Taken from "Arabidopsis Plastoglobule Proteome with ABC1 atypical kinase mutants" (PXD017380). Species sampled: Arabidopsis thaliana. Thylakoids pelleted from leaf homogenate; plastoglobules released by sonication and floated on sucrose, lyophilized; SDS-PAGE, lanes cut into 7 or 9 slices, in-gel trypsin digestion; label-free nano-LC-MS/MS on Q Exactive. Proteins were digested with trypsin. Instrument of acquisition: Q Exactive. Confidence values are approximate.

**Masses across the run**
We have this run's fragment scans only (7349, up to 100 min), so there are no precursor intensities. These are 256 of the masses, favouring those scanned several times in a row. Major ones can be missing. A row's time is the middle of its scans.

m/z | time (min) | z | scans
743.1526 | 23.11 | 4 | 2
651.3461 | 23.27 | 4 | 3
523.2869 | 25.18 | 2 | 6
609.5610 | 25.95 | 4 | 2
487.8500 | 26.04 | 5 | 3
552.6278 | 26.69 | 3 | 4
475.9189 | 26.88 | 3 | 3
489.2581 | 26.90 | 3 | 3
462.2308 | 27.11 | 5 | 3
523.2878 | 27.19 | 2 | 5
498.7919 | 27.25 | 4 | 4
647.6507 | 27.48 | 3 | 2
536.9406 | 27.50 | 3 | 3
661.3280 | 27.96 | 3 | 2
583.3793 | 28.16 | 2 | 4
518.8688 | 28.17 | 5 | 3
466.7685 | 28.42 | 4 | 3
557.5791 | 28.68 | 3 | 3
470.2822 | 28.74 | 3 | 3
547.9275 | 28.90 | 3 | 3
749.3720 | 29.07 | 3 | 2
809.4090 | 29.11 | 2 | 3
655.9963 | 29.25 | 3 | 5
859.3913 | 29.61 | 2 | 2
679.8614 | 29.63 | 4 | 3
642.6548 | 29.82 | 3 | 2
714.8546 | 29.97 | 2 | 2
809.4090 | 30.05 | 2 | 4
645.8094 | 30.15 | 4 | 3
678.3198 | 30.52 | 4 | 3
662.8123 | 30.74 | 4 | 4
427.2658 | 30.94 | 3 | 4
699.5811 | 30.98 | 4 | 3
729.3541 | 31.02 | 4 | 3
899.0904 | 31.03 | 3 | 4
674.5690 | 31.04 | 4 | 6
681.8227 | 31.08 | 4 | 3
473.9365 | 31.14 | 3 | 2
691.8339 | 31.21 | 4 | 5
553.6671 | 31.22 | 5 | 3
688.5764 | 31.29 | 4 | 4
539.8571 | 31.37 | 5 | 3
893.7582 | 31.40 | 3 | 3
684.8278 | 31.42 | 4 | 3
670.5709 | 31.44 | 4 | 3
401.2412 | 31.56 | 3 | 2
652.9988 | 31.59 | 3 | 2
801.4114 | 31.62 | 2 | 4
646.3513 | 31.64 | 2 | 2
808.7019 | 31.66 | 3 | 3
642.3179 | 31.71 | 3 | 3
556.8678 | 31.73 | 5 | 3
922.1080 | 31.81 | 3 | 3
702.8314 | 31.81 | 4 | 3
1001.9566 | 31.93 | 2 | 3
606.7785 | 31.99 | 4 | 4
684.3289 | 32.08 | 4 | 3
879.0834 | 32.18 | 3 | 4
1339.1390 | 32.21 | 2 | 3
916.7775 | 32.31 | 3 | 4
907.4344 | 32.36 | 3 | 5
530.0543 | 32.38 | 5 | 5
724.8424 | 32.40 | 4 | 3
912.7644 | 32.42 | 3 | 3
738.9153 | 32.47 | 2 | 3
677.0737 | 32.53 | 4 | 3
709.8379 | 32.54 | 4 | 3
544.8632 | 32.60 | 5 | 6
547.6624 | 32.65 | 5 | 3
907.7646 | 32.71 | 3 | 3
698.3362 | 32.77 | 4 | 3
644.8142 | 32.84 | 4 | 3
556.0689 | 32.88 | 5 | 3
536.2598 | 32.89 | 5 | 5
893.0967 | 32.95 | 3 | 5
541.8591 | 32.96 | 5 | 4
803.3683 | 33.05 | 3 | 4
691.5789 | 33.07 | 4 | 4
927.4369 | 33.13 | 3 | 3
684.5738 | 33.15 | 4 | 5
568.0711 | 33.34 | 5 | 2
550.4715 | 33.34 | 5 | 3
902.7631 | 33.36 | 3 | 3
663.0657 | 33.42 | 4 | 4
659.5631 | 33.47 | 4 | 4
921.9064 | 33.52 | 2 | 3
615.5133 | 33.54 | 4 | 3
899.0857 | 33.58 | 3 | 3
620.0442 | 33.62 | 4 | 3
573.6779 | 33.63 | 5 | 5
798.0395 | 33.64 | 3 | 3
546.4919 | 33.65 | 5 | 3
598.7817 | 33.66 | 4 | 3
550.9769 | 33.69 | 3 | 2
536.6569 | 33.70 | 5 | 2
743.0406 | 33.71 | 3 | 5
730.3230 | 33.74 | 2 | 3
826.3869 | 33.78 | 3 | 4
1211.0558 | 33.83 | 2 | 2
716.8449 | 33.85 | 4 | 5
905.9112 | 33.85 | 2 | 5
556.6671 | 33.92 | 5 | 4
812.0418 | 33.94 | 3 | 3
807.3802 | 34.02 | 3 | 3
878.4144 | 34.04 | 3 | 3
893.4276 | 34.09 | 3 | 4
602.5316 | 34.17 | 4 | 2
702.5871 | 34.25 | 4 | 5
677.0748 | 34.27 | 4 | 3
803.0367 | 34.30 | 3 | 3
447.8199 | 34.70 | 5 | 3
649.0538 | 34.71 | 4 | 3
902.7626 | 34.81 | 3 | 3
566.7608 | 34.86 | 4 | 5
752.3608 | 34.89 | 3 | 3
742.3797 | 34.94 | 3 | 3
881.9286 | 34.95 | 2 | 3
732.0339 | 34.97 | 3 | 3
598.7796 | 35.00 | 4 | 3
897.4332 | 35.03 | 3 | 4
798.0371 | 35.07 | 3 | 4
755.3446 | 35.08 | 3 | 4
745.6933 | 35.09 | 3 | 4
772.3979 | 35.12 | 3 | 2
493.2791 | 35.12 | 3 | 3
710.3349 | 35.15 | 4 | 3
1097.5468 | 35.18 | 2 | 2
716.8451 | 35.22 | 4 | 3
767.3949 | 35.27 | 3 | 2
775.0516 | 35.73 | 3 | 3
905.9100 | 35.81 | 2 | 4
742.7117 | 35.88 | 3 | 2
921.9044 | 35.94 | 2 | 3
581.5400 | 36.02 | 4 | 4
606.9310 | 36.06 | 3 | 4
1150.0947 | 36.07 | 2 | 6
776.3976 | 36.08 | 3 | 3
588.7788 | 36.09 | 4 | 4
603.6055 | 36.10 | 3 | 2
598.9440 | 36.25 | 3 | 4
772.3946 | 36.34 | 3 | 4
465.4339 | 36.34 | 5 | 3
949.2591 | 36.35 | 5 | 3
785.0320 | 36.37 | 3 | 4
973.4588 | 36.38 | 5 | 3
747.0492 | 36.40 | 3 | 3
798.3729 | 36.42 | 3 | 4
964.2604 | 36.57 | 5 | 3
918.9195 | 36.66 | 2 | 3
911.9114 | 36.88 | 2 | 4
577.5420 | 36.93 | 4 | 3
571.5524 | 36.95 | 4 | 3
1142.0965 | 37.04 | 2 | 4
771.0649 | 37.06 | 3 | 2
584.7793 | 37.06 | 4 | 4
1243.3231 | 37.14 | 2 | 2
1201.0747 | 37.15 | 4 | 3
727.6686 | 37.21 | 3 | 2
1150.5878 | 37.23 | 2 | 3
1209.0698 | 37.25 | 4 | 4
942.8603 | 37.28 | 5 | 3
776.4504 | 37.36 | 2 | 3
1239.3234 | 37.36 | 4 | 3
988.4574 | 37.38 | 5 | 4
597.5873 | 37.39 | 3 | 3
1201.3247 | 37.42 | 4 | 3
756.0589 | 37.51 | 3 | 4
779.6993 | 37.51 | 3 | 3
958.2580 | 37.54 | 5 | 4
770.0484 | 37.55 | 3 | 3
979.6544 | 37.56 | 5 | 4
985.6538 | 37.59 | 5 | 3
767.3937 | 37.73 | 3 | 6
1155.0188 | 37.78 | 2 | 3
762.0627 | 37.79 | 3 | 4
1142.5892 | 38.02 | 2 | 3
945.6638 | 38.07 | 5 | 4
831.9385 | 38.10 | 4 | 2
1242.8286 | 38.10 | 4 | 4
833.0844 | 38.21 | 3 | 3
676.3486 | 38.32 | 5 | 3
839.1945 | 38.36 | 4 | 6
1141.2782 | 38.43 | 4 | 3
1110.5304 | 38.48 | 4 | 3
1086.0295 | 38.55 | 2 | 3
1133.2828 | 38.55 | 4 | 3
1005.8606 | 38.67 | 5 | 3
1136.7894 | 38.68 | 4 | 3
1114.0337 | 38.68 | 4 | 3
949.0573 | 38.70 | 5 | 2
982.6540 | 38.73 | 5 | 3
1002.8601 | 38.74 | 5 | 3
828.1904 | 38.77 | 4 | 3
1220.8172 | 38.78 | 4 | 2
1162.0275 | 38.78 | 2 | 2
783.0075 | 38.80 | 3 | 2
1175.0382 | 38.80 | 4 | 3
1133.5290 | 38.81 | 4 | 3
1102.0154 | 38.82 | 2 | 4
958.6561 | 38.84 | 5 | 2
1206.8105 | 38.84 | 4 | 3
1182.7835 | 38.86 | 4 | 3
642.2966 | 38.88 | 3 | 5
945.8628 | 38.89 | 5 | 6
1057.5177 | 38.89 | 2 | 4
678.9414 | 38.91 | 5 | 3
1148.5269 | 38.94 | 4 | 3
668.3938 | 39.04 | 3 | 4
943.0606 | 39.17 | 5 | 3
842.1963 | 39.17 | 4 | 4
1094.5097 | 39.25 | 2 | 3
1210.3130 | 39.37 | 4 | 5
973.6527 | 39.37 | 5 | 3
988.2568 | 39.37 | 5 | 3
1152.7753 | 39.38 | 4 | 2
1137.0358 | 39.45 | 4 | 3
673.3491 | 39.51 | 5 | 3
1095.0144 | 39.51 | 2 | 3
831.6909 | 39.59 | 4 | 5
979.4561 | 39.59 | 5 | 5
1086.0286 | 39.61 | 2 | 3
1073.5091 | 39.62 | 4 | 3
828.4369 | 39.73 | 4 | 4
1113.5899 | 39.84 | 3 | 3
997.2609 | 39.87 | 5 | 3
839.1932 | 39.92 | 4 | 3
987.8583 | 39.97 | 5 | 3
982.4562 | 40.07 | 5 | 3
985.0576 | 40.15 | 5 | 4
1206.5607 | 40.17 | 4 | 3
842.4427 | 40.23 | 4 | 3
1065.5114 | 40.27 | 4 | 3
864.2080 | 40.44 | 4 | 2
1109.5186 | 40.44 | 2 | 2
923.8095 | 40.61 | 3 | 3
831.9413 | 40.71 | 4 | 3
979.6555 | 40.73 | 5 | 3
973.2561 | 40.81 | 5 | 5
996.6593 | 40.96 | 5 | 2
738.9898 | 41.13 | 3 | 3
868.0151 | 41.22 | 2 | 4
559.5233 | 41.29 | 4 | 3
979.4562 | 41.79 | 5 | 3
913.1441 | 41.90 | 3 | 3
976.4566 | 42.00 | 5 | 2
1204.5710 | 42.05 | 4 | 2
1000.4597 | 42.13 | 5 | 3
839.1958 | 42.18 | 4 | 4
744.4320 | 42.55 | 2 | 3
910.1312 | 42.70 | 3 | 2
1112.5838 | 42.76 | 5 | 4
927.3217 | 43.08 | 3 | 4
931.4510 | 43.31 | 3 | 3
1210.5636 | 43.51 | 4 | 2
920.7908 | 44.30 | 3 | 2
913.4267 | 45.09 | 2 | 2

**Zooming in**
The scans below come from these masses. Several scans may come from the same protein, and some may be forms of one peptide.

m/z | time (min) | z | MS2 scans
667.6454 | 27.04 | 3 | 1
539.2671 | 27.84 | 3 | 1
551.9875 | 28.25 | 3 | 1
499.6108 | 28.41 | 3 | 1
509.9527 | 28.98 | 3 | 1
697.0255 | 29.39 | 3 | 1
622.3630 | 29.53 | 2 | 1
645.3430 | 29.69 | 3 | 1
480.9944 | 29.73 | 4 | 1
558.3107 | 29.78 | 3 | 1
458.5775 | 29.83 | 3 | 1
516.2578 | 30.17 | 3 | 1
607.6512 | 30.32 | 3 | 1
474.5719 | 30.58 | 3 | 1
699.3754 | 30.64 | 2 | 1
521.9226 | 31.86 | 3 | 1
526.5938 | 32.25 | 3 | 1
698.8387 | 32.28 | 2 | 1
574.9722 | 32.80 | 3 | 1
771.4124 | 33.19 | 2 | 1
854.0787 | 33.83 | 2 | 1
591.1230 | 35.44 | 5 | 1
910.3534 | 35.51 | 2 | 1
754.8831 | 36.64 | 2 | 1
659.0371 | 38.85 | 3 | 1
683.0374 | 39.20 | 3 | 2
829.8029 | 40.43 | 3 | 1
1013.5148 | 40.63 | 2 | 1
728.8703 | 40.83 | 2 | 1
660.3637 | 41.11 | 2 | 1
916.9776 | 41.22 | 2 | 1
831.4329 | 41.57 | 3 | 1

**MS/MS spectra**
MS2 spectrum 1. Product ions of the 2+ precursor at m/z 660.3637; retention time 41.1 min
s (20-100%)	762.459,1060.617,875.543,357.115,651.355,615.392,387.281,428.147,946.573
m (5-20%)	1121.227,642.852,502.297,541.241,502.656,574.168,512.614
Peak identities: 387.281 y3 | 502.297 y4 | 615.392 y5 | 762.459 y6 | 875.543 y7 | 946.573 y8 | 1060.617 y9 | 541.241 b5-NH3 | 651.355 precursor-H2O²⁺
Peptide: QMNALFLDLVR
Est. probability: 99%

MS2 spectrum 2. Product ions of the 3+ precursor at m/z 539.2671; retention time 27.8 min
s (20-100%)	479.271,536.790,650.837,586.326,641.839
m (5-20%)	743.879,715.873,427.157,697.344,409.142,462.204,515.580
Peak identities: 479.271 y7²⁺ | 536.790 y8²⁺ | 586.326 y9²⁺ | 650.837 y10²⁺ | 743.879 y12²⁺ | 641.839 y10-H2O²⁺
Peptide: EGEEVDYRNVLHR
Est. probability: 90%

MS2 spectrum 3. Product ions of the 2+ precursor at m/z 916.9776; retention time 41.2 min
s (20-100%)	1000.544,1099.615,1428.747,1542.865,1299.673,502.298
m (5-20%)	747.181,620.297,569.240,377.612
Peak identities: 502.298 y5 | 1000.544 y10 | 1099.615 y11 | 1299.673 y13 | 1428.747 y14
Peptide: GFSIEEAVGQDVVGALNK
Est. probability: 90%

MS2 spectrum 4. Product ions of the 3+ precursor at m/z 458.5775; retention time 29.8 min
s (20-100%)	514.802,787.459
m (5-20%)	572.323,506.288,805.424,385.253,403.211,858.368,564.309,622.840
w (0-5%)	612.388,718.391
Peak identities: 385.253 y3 | 612.388 y5 | 514.802 y8²⁺ | 572.323 y9²⁺ | 622.840 y10²⁺ | 506.288 y8-NH3²⁺ | 858.368 b7-H2O
Peptide: ETDPYRNILPR
Est. probability: 99%

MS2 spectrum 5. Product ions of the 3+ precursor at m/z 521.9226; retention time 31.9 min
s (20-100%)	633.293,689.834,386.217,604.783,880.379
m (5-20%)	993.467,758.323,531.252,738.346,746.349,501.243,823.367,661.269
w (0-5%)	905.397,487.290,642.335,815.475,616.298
Peak identities: 386.217 y4 | 501.243 y5 | 661.269 y6 | 758.323 y7 | 905.397 y8 | 531.252 y9²⁺ | 604.783 y10²⁺ | 633.293 y11²⁺ | 689.834 y12²⁺ | 738.346 y13-NH3²⁺ | 642.335 b6-NH3
Peptide: ANLGFRFPC(+57.02)DGPGR
Est. probability: 99%

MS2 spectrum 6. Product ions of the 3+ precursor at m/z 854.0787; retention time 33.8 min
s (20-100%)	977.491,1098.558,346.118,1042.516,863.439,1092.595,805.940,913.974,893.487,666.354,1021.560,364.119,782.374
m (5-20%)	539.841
Peak identities: 666.354 y5 | 893.487 y7 | 1021.560 y8 | 1092.595 y9 | 863.439 y14²⁺ | 977.491 y16²⁺ | 1098.558 y18²⁺ | 364.119 b3
Peptide: ESM(+15.99)LEEVDFNKEAQNIESFKR picked at isotope +1
Est. probability: 90%

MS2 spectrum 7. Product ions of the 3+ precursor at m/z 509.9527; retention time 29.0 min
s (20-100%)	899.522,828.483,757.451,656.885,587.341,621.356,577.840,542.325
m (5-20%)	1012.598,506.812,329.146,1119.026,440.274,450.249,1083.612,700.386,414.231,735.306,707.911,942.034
Peak identities: 440.274 y3 | 587.341 y4 | 757.451 y6 | 828.483 y7 | 899.522 y8 | 1012.598 y9 | 506.812 y9²⁺ | 542.325 y10²⁺ | 577.840 y11²⁺ | 621.356 y12²⁺ | 656.885 y13²⁺
Peptide: TNASAALAAGIFHRK
Est. probability: 99%

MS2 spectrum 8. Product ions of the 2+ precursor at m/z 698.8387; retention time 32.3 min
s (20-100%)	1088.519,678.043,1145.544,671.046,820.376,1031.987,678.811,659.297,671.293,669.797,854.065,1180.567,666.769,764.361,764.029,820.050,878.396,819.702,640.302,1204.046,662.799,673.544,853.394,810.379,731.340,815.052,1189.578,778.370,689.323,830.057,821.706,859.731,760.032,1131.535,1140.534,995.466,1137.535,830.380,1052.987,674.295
Peak identities: none
Peptide: no confident match

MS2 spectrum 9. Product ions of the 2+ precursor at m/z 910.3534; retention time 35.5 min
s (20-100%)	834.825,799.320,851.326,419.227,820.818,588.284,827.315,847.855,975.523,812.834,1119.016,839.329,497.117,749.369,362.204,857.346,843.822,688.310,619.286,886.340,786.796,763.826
Peak identities: none
Peptide: unknown

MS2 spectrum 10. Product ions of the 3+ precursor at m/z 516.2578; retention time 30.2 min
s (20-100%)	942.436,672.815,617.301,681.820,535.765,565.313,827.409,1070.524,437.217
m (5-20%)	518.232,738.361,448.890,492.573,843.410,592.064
Peak identities: 437.217 y3 | 565.313 y4 | 827.409 y6 | 942.436 y7 | 1070.524 y8 | 535.765 y8²⁺ | 617.301 y9²⁺ | 681.820 y10²⁺ | 738.361 y11²⁺ | 672.815 y10-H2O²⁺
Peptide: ALEYKDFDKFDR
Est. probability: 99%

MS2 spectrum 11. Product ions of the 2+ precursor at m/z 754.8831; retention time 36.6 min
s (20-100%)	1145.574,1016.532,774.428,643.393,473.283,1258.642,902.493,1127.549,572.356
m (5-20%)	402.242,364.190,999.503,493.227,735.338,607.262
Peak identities: 402.242 y4 | 473.283 y5 | 572.356 y6 | 643.393 y7 | 774.428 y8 | 902.493 y9 | 1016.532 y10 | 1145.574 y11 | 1258.642 y12 | 364.190 b3 | 493.227 b4 | 607.262 b5 | 735.338 b6 | 999.503 y10-NH3 | 1127.549 y11-H2O
Peptide: SYLENQMAVALGGR
Est. probability: 99%

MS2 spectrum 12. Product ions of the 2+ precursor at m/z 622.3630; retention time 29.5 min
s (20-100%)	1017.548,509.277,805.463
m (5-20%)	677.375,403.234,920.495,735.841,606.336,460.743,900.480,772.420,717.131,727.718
Peak identities: 606.336 y5 | 677.375 y6 | 805.463 y7 | 403.234 y7²⁺ | 920.495 y8 | 1017.548 y9 | 509.277 y9²⁺
Peptide: LIPDKANLGFR
Est. probability: 99%

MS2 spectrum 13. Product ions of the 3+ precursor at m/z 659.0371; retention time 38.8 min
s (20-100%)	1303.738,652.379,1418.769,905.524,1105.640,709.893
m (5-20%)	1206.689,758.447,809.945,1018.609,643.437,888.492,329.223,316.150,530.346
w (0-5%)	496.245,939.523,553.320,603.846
Peak identities: 530.346 y4 | 643.437 y5 | 758.447 y6 | 905.524 y7 | 1018.609 y8 | 1105.640 y9 | 553.320 y9²⁺ | 1206.689 y10 | 603.846 y10²⁺ | 1303.738 y11 | 652.379 y11²⁺ | 1418.769 y12 | 709.893 y12²⁺ | 809.945 y14²⁺ | 888.492 y7-NH3 | 316.150 internal-SID
Peptide: VTGVSIDPTSLFDIQVKR
Est. probability: 99%

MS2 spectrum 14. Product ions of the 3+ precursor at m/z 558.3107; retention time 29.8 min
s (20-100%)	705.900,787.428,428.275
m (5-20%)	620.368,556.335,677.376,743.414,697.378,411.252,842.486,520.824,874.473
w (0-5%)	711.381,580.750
Peak identities: 428.275 y3 | 743.414 y6 | 842.486 y7 | 520.824 y9²⁺ | 556.335 y10²⁺ | 620.368 y11²⁺ | 677.376 y12²⁺ | 705.900 y13²⁺ | 787.428 y14²⁺ | 411.252 y3-NH3 | 697.378 y13-NH3²⁺
Peptide: VYGNQAVVVSIDPRR
Est. probability: 99%

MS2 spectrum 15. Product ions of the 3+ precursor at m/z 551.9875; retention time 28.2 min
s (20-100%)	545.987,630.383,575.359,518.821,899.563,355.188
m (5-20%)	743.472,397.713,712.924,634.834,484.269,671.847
Peak identities: 630.383 y5 | 743.472 y6 | 899.563 y8 | 518.821 y9²⁺ | 575.359 y10²⁺ | 712.924 y12²⁺ | 545.987 precursor-H2O³⁺
Peptide: QTFQLHGVLKQNLK
Est. probability: 90%

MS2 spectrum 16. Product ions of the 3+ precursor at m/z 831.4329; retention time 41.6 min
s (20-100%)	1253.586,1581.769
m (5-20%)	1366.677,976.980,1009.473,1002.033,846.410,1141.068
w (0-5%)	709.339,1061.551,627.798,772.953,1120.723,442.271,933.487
Peak identities: 709.339 y5 | 846.410 y6 | 1009.473 y7 | 1253.586 y9 | 1366.677 y10 | 1581.769 y12 | 1061.551 y17²⁺ | 442.271 b5
Peptide: LVSAAVEQLNTLPFYHSFWNR
Est. probability: 90%

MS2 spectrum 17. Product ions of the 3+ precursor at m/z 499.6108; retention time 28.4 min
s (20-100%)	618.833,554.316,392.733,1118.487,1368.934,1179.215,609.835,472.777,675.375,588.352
Peak identities: 588.352 y5 | 472.777 y8²⁺ | 554.316 y9²⁺ | 618.833 y10²⁺ | 675.375 y11²⁺ | 609.835 y10-H2O²⁺
Peptide: FLEYLDKGRVEK
Est. probability: 90%

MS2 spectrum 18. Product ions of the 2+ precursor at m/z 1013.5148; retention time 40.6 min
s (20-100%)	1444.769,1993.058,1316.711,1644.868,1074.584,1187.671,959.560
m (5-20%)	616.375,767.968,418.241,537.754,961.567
Peak identities: 418.241 y4 | 616.375 y6 | 959.560 y9 | 1074.584 y10 | 1187.671 y11 | 1316.711 y12 | 1444.769 y13 | 1644.868 y15
Peptide: M(+15.99)FSSIQELDTEIVVATAR
Est. probability: 90%

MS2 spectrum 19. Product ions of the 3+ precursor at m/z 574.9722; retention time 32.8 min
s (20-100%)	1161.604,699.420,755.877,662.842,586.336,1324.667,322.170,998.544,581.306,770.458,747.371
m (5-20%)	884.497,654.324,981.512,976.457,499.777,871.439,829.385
Peak identities: 586.336 y5 | 699.420 y6 | 770.458 y7 | 884.497 y8 | 998.544 y9 | 499.777 y9²⁺ | 1161.604 y10 | 581.306 y10²⁺ | 1324.667 y11 | 662.842 y11²⁺ | 755.877 y12²⁺ | 981.512 y9-NH3 | 654.324 y11-NH3²⁺ | 747.371 y12-NH3²⁺
Peptide: LVWYYNNALGRPEK
Est. probability: 99%

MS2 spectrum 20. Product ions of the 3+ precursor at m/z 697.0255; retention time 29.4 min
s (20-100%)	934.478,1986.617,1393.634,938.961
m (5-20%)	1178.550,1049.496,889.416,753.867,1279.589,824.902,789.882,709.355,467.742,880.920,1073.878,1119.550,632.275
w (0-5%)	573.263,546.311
Peak identities: 709.355 y5 | 934.478 y7 | 467.742 y7²⁺ | 1049.496 y8 | 1178.550 y9 | 1279.589 y10 | 1393.634 y11 | 753.867 y12²⁺ | 824.902 y14²⁺ | 889.416 y15²⁺ | 938.961 y16²⁺ | 880.920 y15-NH3²⁺
Peptide: VIVEAALNTEDPQYQDKR
Est. probability: 99%

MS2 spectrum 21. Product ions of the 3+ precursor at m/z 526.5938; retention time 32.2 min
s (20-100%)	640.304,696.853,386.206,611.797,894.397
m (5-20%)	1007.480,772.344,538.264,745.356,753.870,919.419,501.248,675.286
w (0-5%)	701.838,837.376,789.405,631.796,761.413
Compared with scan 5, the neutral mass is about 14.01 Da heavier. The peaks in common include scan 5's y5. Moved by the same mass, divided by the ion's charge: that scan's y6 to 675.286, y7 to 772.344, y8 to 919.419, y9²⁺ to 538.264, y10²⁺ to 611.797.
Peak identities: 501.248 y5 | 675.286 y6 | 772.344 y7 | 919.419 y8 | 538.264 y9²⁺ | 611.797 y10²⁺ | 640.304 y11²⁺ | 696.853 y12²⁺ | 753.870 y13²⁺ | 631.796 y11-NH3²⁺ | 745.356 y13-NH3²⁺ | 789.405 b7-NH3
Peptide: ANLGFRFPC(+71.04)DGPGR
Est. probability: 85%
Also possible: other, 15%

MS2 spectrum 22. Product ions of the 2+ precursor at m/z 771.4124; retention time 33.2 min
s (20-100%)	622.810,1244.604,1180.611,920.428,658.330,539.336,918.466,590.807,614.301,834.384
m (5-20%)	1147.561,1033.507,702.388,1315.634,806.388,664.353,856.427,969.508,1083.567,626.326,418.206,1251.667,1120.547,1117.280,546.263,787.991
Peak identities: 418.206 y3 | 546.263 y4 | 806.388 y6 | 920.428 y7 | 1033.507 y8 | 1147.561 y9 | 1244.604 y10 | 622.810 y10²⁺ | 1315.634 y11 | 658.330 y11²⁺ | 856.427 y7-CH4SO | 969.508 y8-CH4SO | 1180.611 y10-CH4SO | 590.807 y10-CH4SO²⁺ | 614.301 y10-NH3²⁺ | 626.326 y11-CH4SO²⁺
Peptide: LLAPNLNM(+15.99)LQDQR
Est. probability: 99%

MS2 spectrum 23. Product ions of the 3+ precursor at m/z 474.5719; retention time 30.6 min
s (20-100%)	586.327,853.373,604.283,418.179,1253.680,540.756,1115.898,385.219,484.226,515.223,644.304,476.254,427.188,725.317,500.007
Peak identities: 586.327 y5 | 725.317 y6 | 853.373 y8 | 427.188 y8²⁺ | 540.756 y10²⁺ | 385.219 y3-NH3 | 418.179 y8-H2O²⁺
Peptide: VLENLGADPSNIR and an aluminium ion in place of three protons (+23.958 Da), position not fixed by the fragments
Est. probability: 40%
Also possible: other, 60%

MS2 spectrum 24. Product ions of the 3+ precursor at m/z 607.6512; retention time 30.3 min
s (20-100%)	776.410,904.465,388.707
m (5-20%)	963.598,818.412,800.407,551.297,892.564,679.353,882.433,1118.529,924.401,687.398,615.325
Peak identities: 551.297 y4 | 679.353 y5 | 776.410 y6 | 388.707 y6²⁺ | 904.465 y8 | 818.412 b7 | 615.325 b5-H2O | 800.407 b7-H2O
Peptide: EFKVEANVGAPQVNYR
Est. probability: 90%

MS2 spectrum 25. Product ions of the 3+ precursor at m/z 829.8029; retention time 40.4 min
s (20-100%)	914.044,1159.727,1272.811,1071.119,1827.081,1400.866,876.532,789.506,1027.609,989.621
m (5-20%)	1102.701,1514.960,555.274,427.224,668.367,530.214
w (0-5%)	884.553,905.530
Peak identities: 789.506 y6 | 876.532 y7 | 989.621 y8 | 1102.701 y9 | 1159.727 y10 | 1272.811 y11 | 1400.866 y12 | 1827.081 y16 | 914.044 y16²⁺ | 1027.609 y19²⁺ | 1071.119 y20²⁺ | 905.530 y16-NH3²⁺ | 427.224 internal-LPSE | 668.367 internal-PSELQL
Peptide: STSASGGLPSELQLGLLSPLYLRK
Est. probability: 90%

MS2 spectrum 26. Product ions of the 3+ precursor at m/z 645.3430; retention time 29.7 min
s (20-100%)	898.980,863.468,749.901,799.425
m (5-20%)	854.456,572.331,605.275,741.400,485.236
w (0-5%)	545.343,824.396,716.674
Peak identities: 545.343 y4 | 572.331 y9²⁺ | 749.901 y12²⁺ | 799.425 y13²⁺ | 863.468 y14²⁺ | 898.980 y15²⁺ | 854.456 y14-H2O²⁺
Peptide: HAQVPEEARELEKELR
Est. probability: 90%

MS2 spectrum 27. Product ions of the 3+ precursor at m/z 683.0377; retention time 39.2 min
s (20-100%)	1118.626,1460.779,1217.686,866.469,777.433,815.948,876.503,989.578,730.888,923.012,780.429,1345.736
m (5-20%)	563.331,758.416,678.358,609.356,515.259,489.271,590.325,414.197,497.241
Peak identities: 563.331 y4 | 678.358 y5 | 777.433 y6 | 876.503 y7 | 989.578 y8 | 1118.626 y9 | 1217.686 y10 | 609.356 y10²⁺ | 1345.736 y12 | 1460.779 y13 | 730.888 y13²⁺ | 780.429 y14²⁺ | 815.948 y15²⁺ | 866.469 y16²⁺ | 923.012 y17²⁺
Peptide: AMLTAVDGAVELVVDRPYK
Est. probability: 99%

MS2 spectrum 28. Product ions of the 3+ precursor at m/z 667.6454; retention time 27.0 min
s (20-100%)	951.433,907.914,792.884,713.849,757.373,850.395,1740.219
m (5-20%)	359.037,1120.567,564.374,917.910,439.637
Peak identities: 713.849 y12²⁺ | 757.373 y13²⁺ | 792.884 y14²⁺ | 850.395 y15²⁺ | 907.914 y16²⁺ | 951.433 y17²⁺
Peptide: VSDDASSSVYTNSEDRLR
Est. probability: 90%

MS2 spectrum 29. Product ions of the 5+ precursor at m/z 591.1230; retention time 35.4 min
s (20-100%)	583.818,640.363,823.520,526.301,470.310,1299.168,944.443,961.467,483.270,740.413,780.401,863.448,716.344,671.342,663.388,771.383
Peak identities: 470.310 y4 | 823.520 y7 | 526.301 y9²⁺ | 583.818 y10²⁺ | 640.363 y11²⁺ | 740.413 y13²⁺ | 944.443 b8 | 780.401 b14²⁺ | 671.342 b12-H2O²⁺ | 771.383 b14-H2O²⁺
Peptide: DTRVDLEDKISSLSILDNNPQKPVVR
Est. probability: 90%

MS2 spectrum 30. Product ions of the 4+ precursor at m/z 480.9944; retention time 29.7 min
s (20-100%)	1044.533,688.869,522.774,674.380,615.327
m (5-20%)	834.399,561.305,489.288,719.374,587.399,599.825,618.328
Peak identities: 489.288 y4 | 618.328 y5 | 719.374 y6 | 834.399 y7 | 1044.533 y9 | 522.774 y9²⁺ | 615.327 y11²⁺ | 688.869 y12²⁺
Peptide: FYAYFGKPIDTEGREK
Est. probability: 90%

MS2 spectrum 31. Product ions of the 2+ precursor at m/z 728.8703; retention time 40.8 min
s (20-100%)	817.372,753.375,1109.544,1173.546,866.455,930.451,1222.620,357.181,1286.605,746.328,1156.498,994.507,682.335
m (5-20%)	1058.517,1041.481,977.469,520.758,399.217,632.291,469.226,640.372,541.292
Peak identities: 469.226 y3 | 632.291 y4 | 746.328 y5 | 817.372 y6 | 930.451 y7 | 1058.517 y8 | 1173.546 y9 | 640.372 b6 | 682.335 y5-CH4SO | 753.375 y6-CH4SO | 866.455 y7-CH4SO | 1041.481 y8-NH3 | 1109.544 y9-CH4SO | 357.181 internal-LDQ
Peptide: AVLDQLANYFM(+15.99)R
Est. probability: 99%

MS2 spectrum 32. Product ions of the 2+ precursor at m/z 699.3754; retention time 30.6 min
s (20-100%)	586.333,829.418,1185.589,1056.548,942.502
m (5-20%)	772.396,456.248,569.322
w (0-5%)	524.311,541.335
Peak identities: 586.333 y5 | 772.396 y7 | 829.418 y8 | 942.502 y9 | 1056.548 y10 | 1185.589 y11 | 456.248 b4
Peptide: VLENLGADPSNIR
Est. probability: 99%

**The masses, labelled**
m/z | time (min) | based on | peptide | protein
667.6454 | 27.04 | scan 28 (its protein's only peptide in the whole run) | VSDDASSSVYTNSEDRLR | UGT71B1 (rests on one peptide)
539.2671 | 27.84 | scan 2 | EGEEVDYRNVLHR | ISPG
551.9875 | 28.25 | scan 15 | QTFQLHGVLKQNLK | SIR
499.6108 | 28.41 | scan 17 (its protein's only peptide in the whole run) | FLEYLDKGRVEK | FTSH8 (rests on one peptide)
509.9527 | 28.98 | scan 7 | TNASAALAAGIFHRK | HISN4
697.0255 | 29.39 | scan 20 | VIVEAALNTEDPQYQDKR | COP9 signalosome complex subunit 3 (A0A7G2FEI6)
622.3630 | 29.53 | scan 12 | LIPDKANLGFR | psaA
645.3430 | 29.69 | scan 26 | HAQVPEEARELEKELR | CLPC1
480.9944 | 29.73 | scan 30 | FYAYFGKPIDTEGREK | ELT4
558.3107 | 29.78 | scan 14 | VYGNQAVVVSIDPRR | HISN4
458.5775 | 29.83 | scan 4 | ETDPYRNILPR | ELT4
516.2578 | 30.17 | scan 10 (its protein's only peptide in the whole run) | ALEYKDFDKFDR | PGM2 (rests on one peptide)
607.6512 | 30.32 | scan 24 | EFKVEANVGAPQVNYR | CPEFG
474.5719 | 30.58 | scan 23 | VLENLGADPSNIR plus an aluminium ion in place of three protons (+23.958 Da), site not determined (only a guess) | CLPC1 (or a close relative), if the peptide is right
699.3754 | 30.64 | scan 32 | VLENLGADPSNIR | CLPC1 (or a close relative)
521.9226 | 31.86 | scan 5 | ANLGFRFPC(+57.02)DGPGR | psaA
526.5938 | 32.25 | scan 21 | ANLGFRFPC(+71.04)DGPGR | psaA
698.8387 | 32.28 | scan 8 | unlabelled | -
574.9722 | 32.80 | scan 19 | LVWYYNNALGRPEK | POP2
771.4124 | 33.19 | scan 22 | LLAPNLNM(+15.99)LQDQR | At5g05200
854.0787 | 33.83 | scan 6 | ESM(+15.99)LEEVDFNKEAQNIESFKR picked at isotope +1 | At5g05200
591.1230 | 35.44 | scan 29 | DTRVDLEDKISSLSILDNNPQKPVVR | PHS2
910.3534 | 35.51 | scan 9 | unlabelled | -
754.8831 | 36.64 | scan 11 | SYLENQMAVALGGR | FTSH5 (or a close relative)
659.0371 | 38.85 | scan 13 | VTGVSIDPTSLFDIQVKR | PHS2
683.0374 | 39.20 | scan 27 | AMLTAVDGAVELVVDRPYK | COP9 signalosome complex subunit 3 (A0A7G2FEI6)
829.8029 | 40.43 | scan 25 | STSASGGLPSELQLGLLSPLYLRK | At5g05200
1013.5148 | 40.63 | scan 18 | M(+15.99)FSSIQELDTEIVVATAR | At5g05200
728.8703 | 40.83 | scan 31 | AVLDQLANYFM(+15.99)R | COP9 signalosome complex subunit 3 (A0A7G2FEI6)
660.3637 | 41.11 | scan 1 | QMNALFLDLVR | At5g05200
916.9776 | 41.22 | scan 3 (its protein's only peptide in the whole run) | GFSIEEAVGQDVVGALNK | HXK1 (rests on one peptide)
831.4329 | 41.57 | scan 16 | LVSAAVEQLNTLPFYHSFWNR | POP2

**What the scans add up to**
- Scans 1, 6, 18, 22 and 25: 5 peptides of Uncharacterized aarF domain-containing protein kinase At5g05200, chloroplastic (At5g05200, Q9ASX5). These scans cover residues 108-131, 269-289, 436-453, 472-482 and 511-523 of its 540 residues.
- Scans 4 and 30: 2 peptides of Esterase/lipase/thioesterase family protein (ELT4, Q9FLL7). These scans cover residues 612-627 and 658-668 of its 689 residues.
- Scans 5, 12 and 21: 2 peptides of Photosystem I P700 chlorophyll a apoprotein A1 (psaA, P56766). These scans cover residues 560-578 of its 750 residues.
- Scans 7 and 14: 2 peptides of Imidazole glycerol phosphate synthase hisHF, chloroplastic (HISN4, Q9SZ30). These scans cover residues 436-450 and 558-572 of its 592 residues.
- Scans 13 and 29: 2 peptides of Alpha-glucan phosphorylase 2, cytosolic (PHS2, Q9SD76). These scans cover residues 418-443 and 556-573 of its 841 residues.
- Scans 16 and 19: 2 peptides of Gamma-aminobutyrate transaminase POP2, mitochondrial (POP2, Q94CE5). These scans cover residues 108-128 and 168-181 of its 504 residues.
- Scans 20, 27 and 31: 3 peptides of COP9 signalosome complex subunit 3 (AT9943_LOCUS19111, A0A7G2FEI6). These scans cover residues 709-727, 760-777 and 840-851 of its 921 residues.
- Scans 26 and 32: 2 peptides of Chaperone protein ClpC1, chloroplastic (CLPC1, Q9FI56). These scans cover residues 216-228 and 500-515 of its 929 residues. 1 of the peptides could also come from a close relative. Scan 23 may belong here too.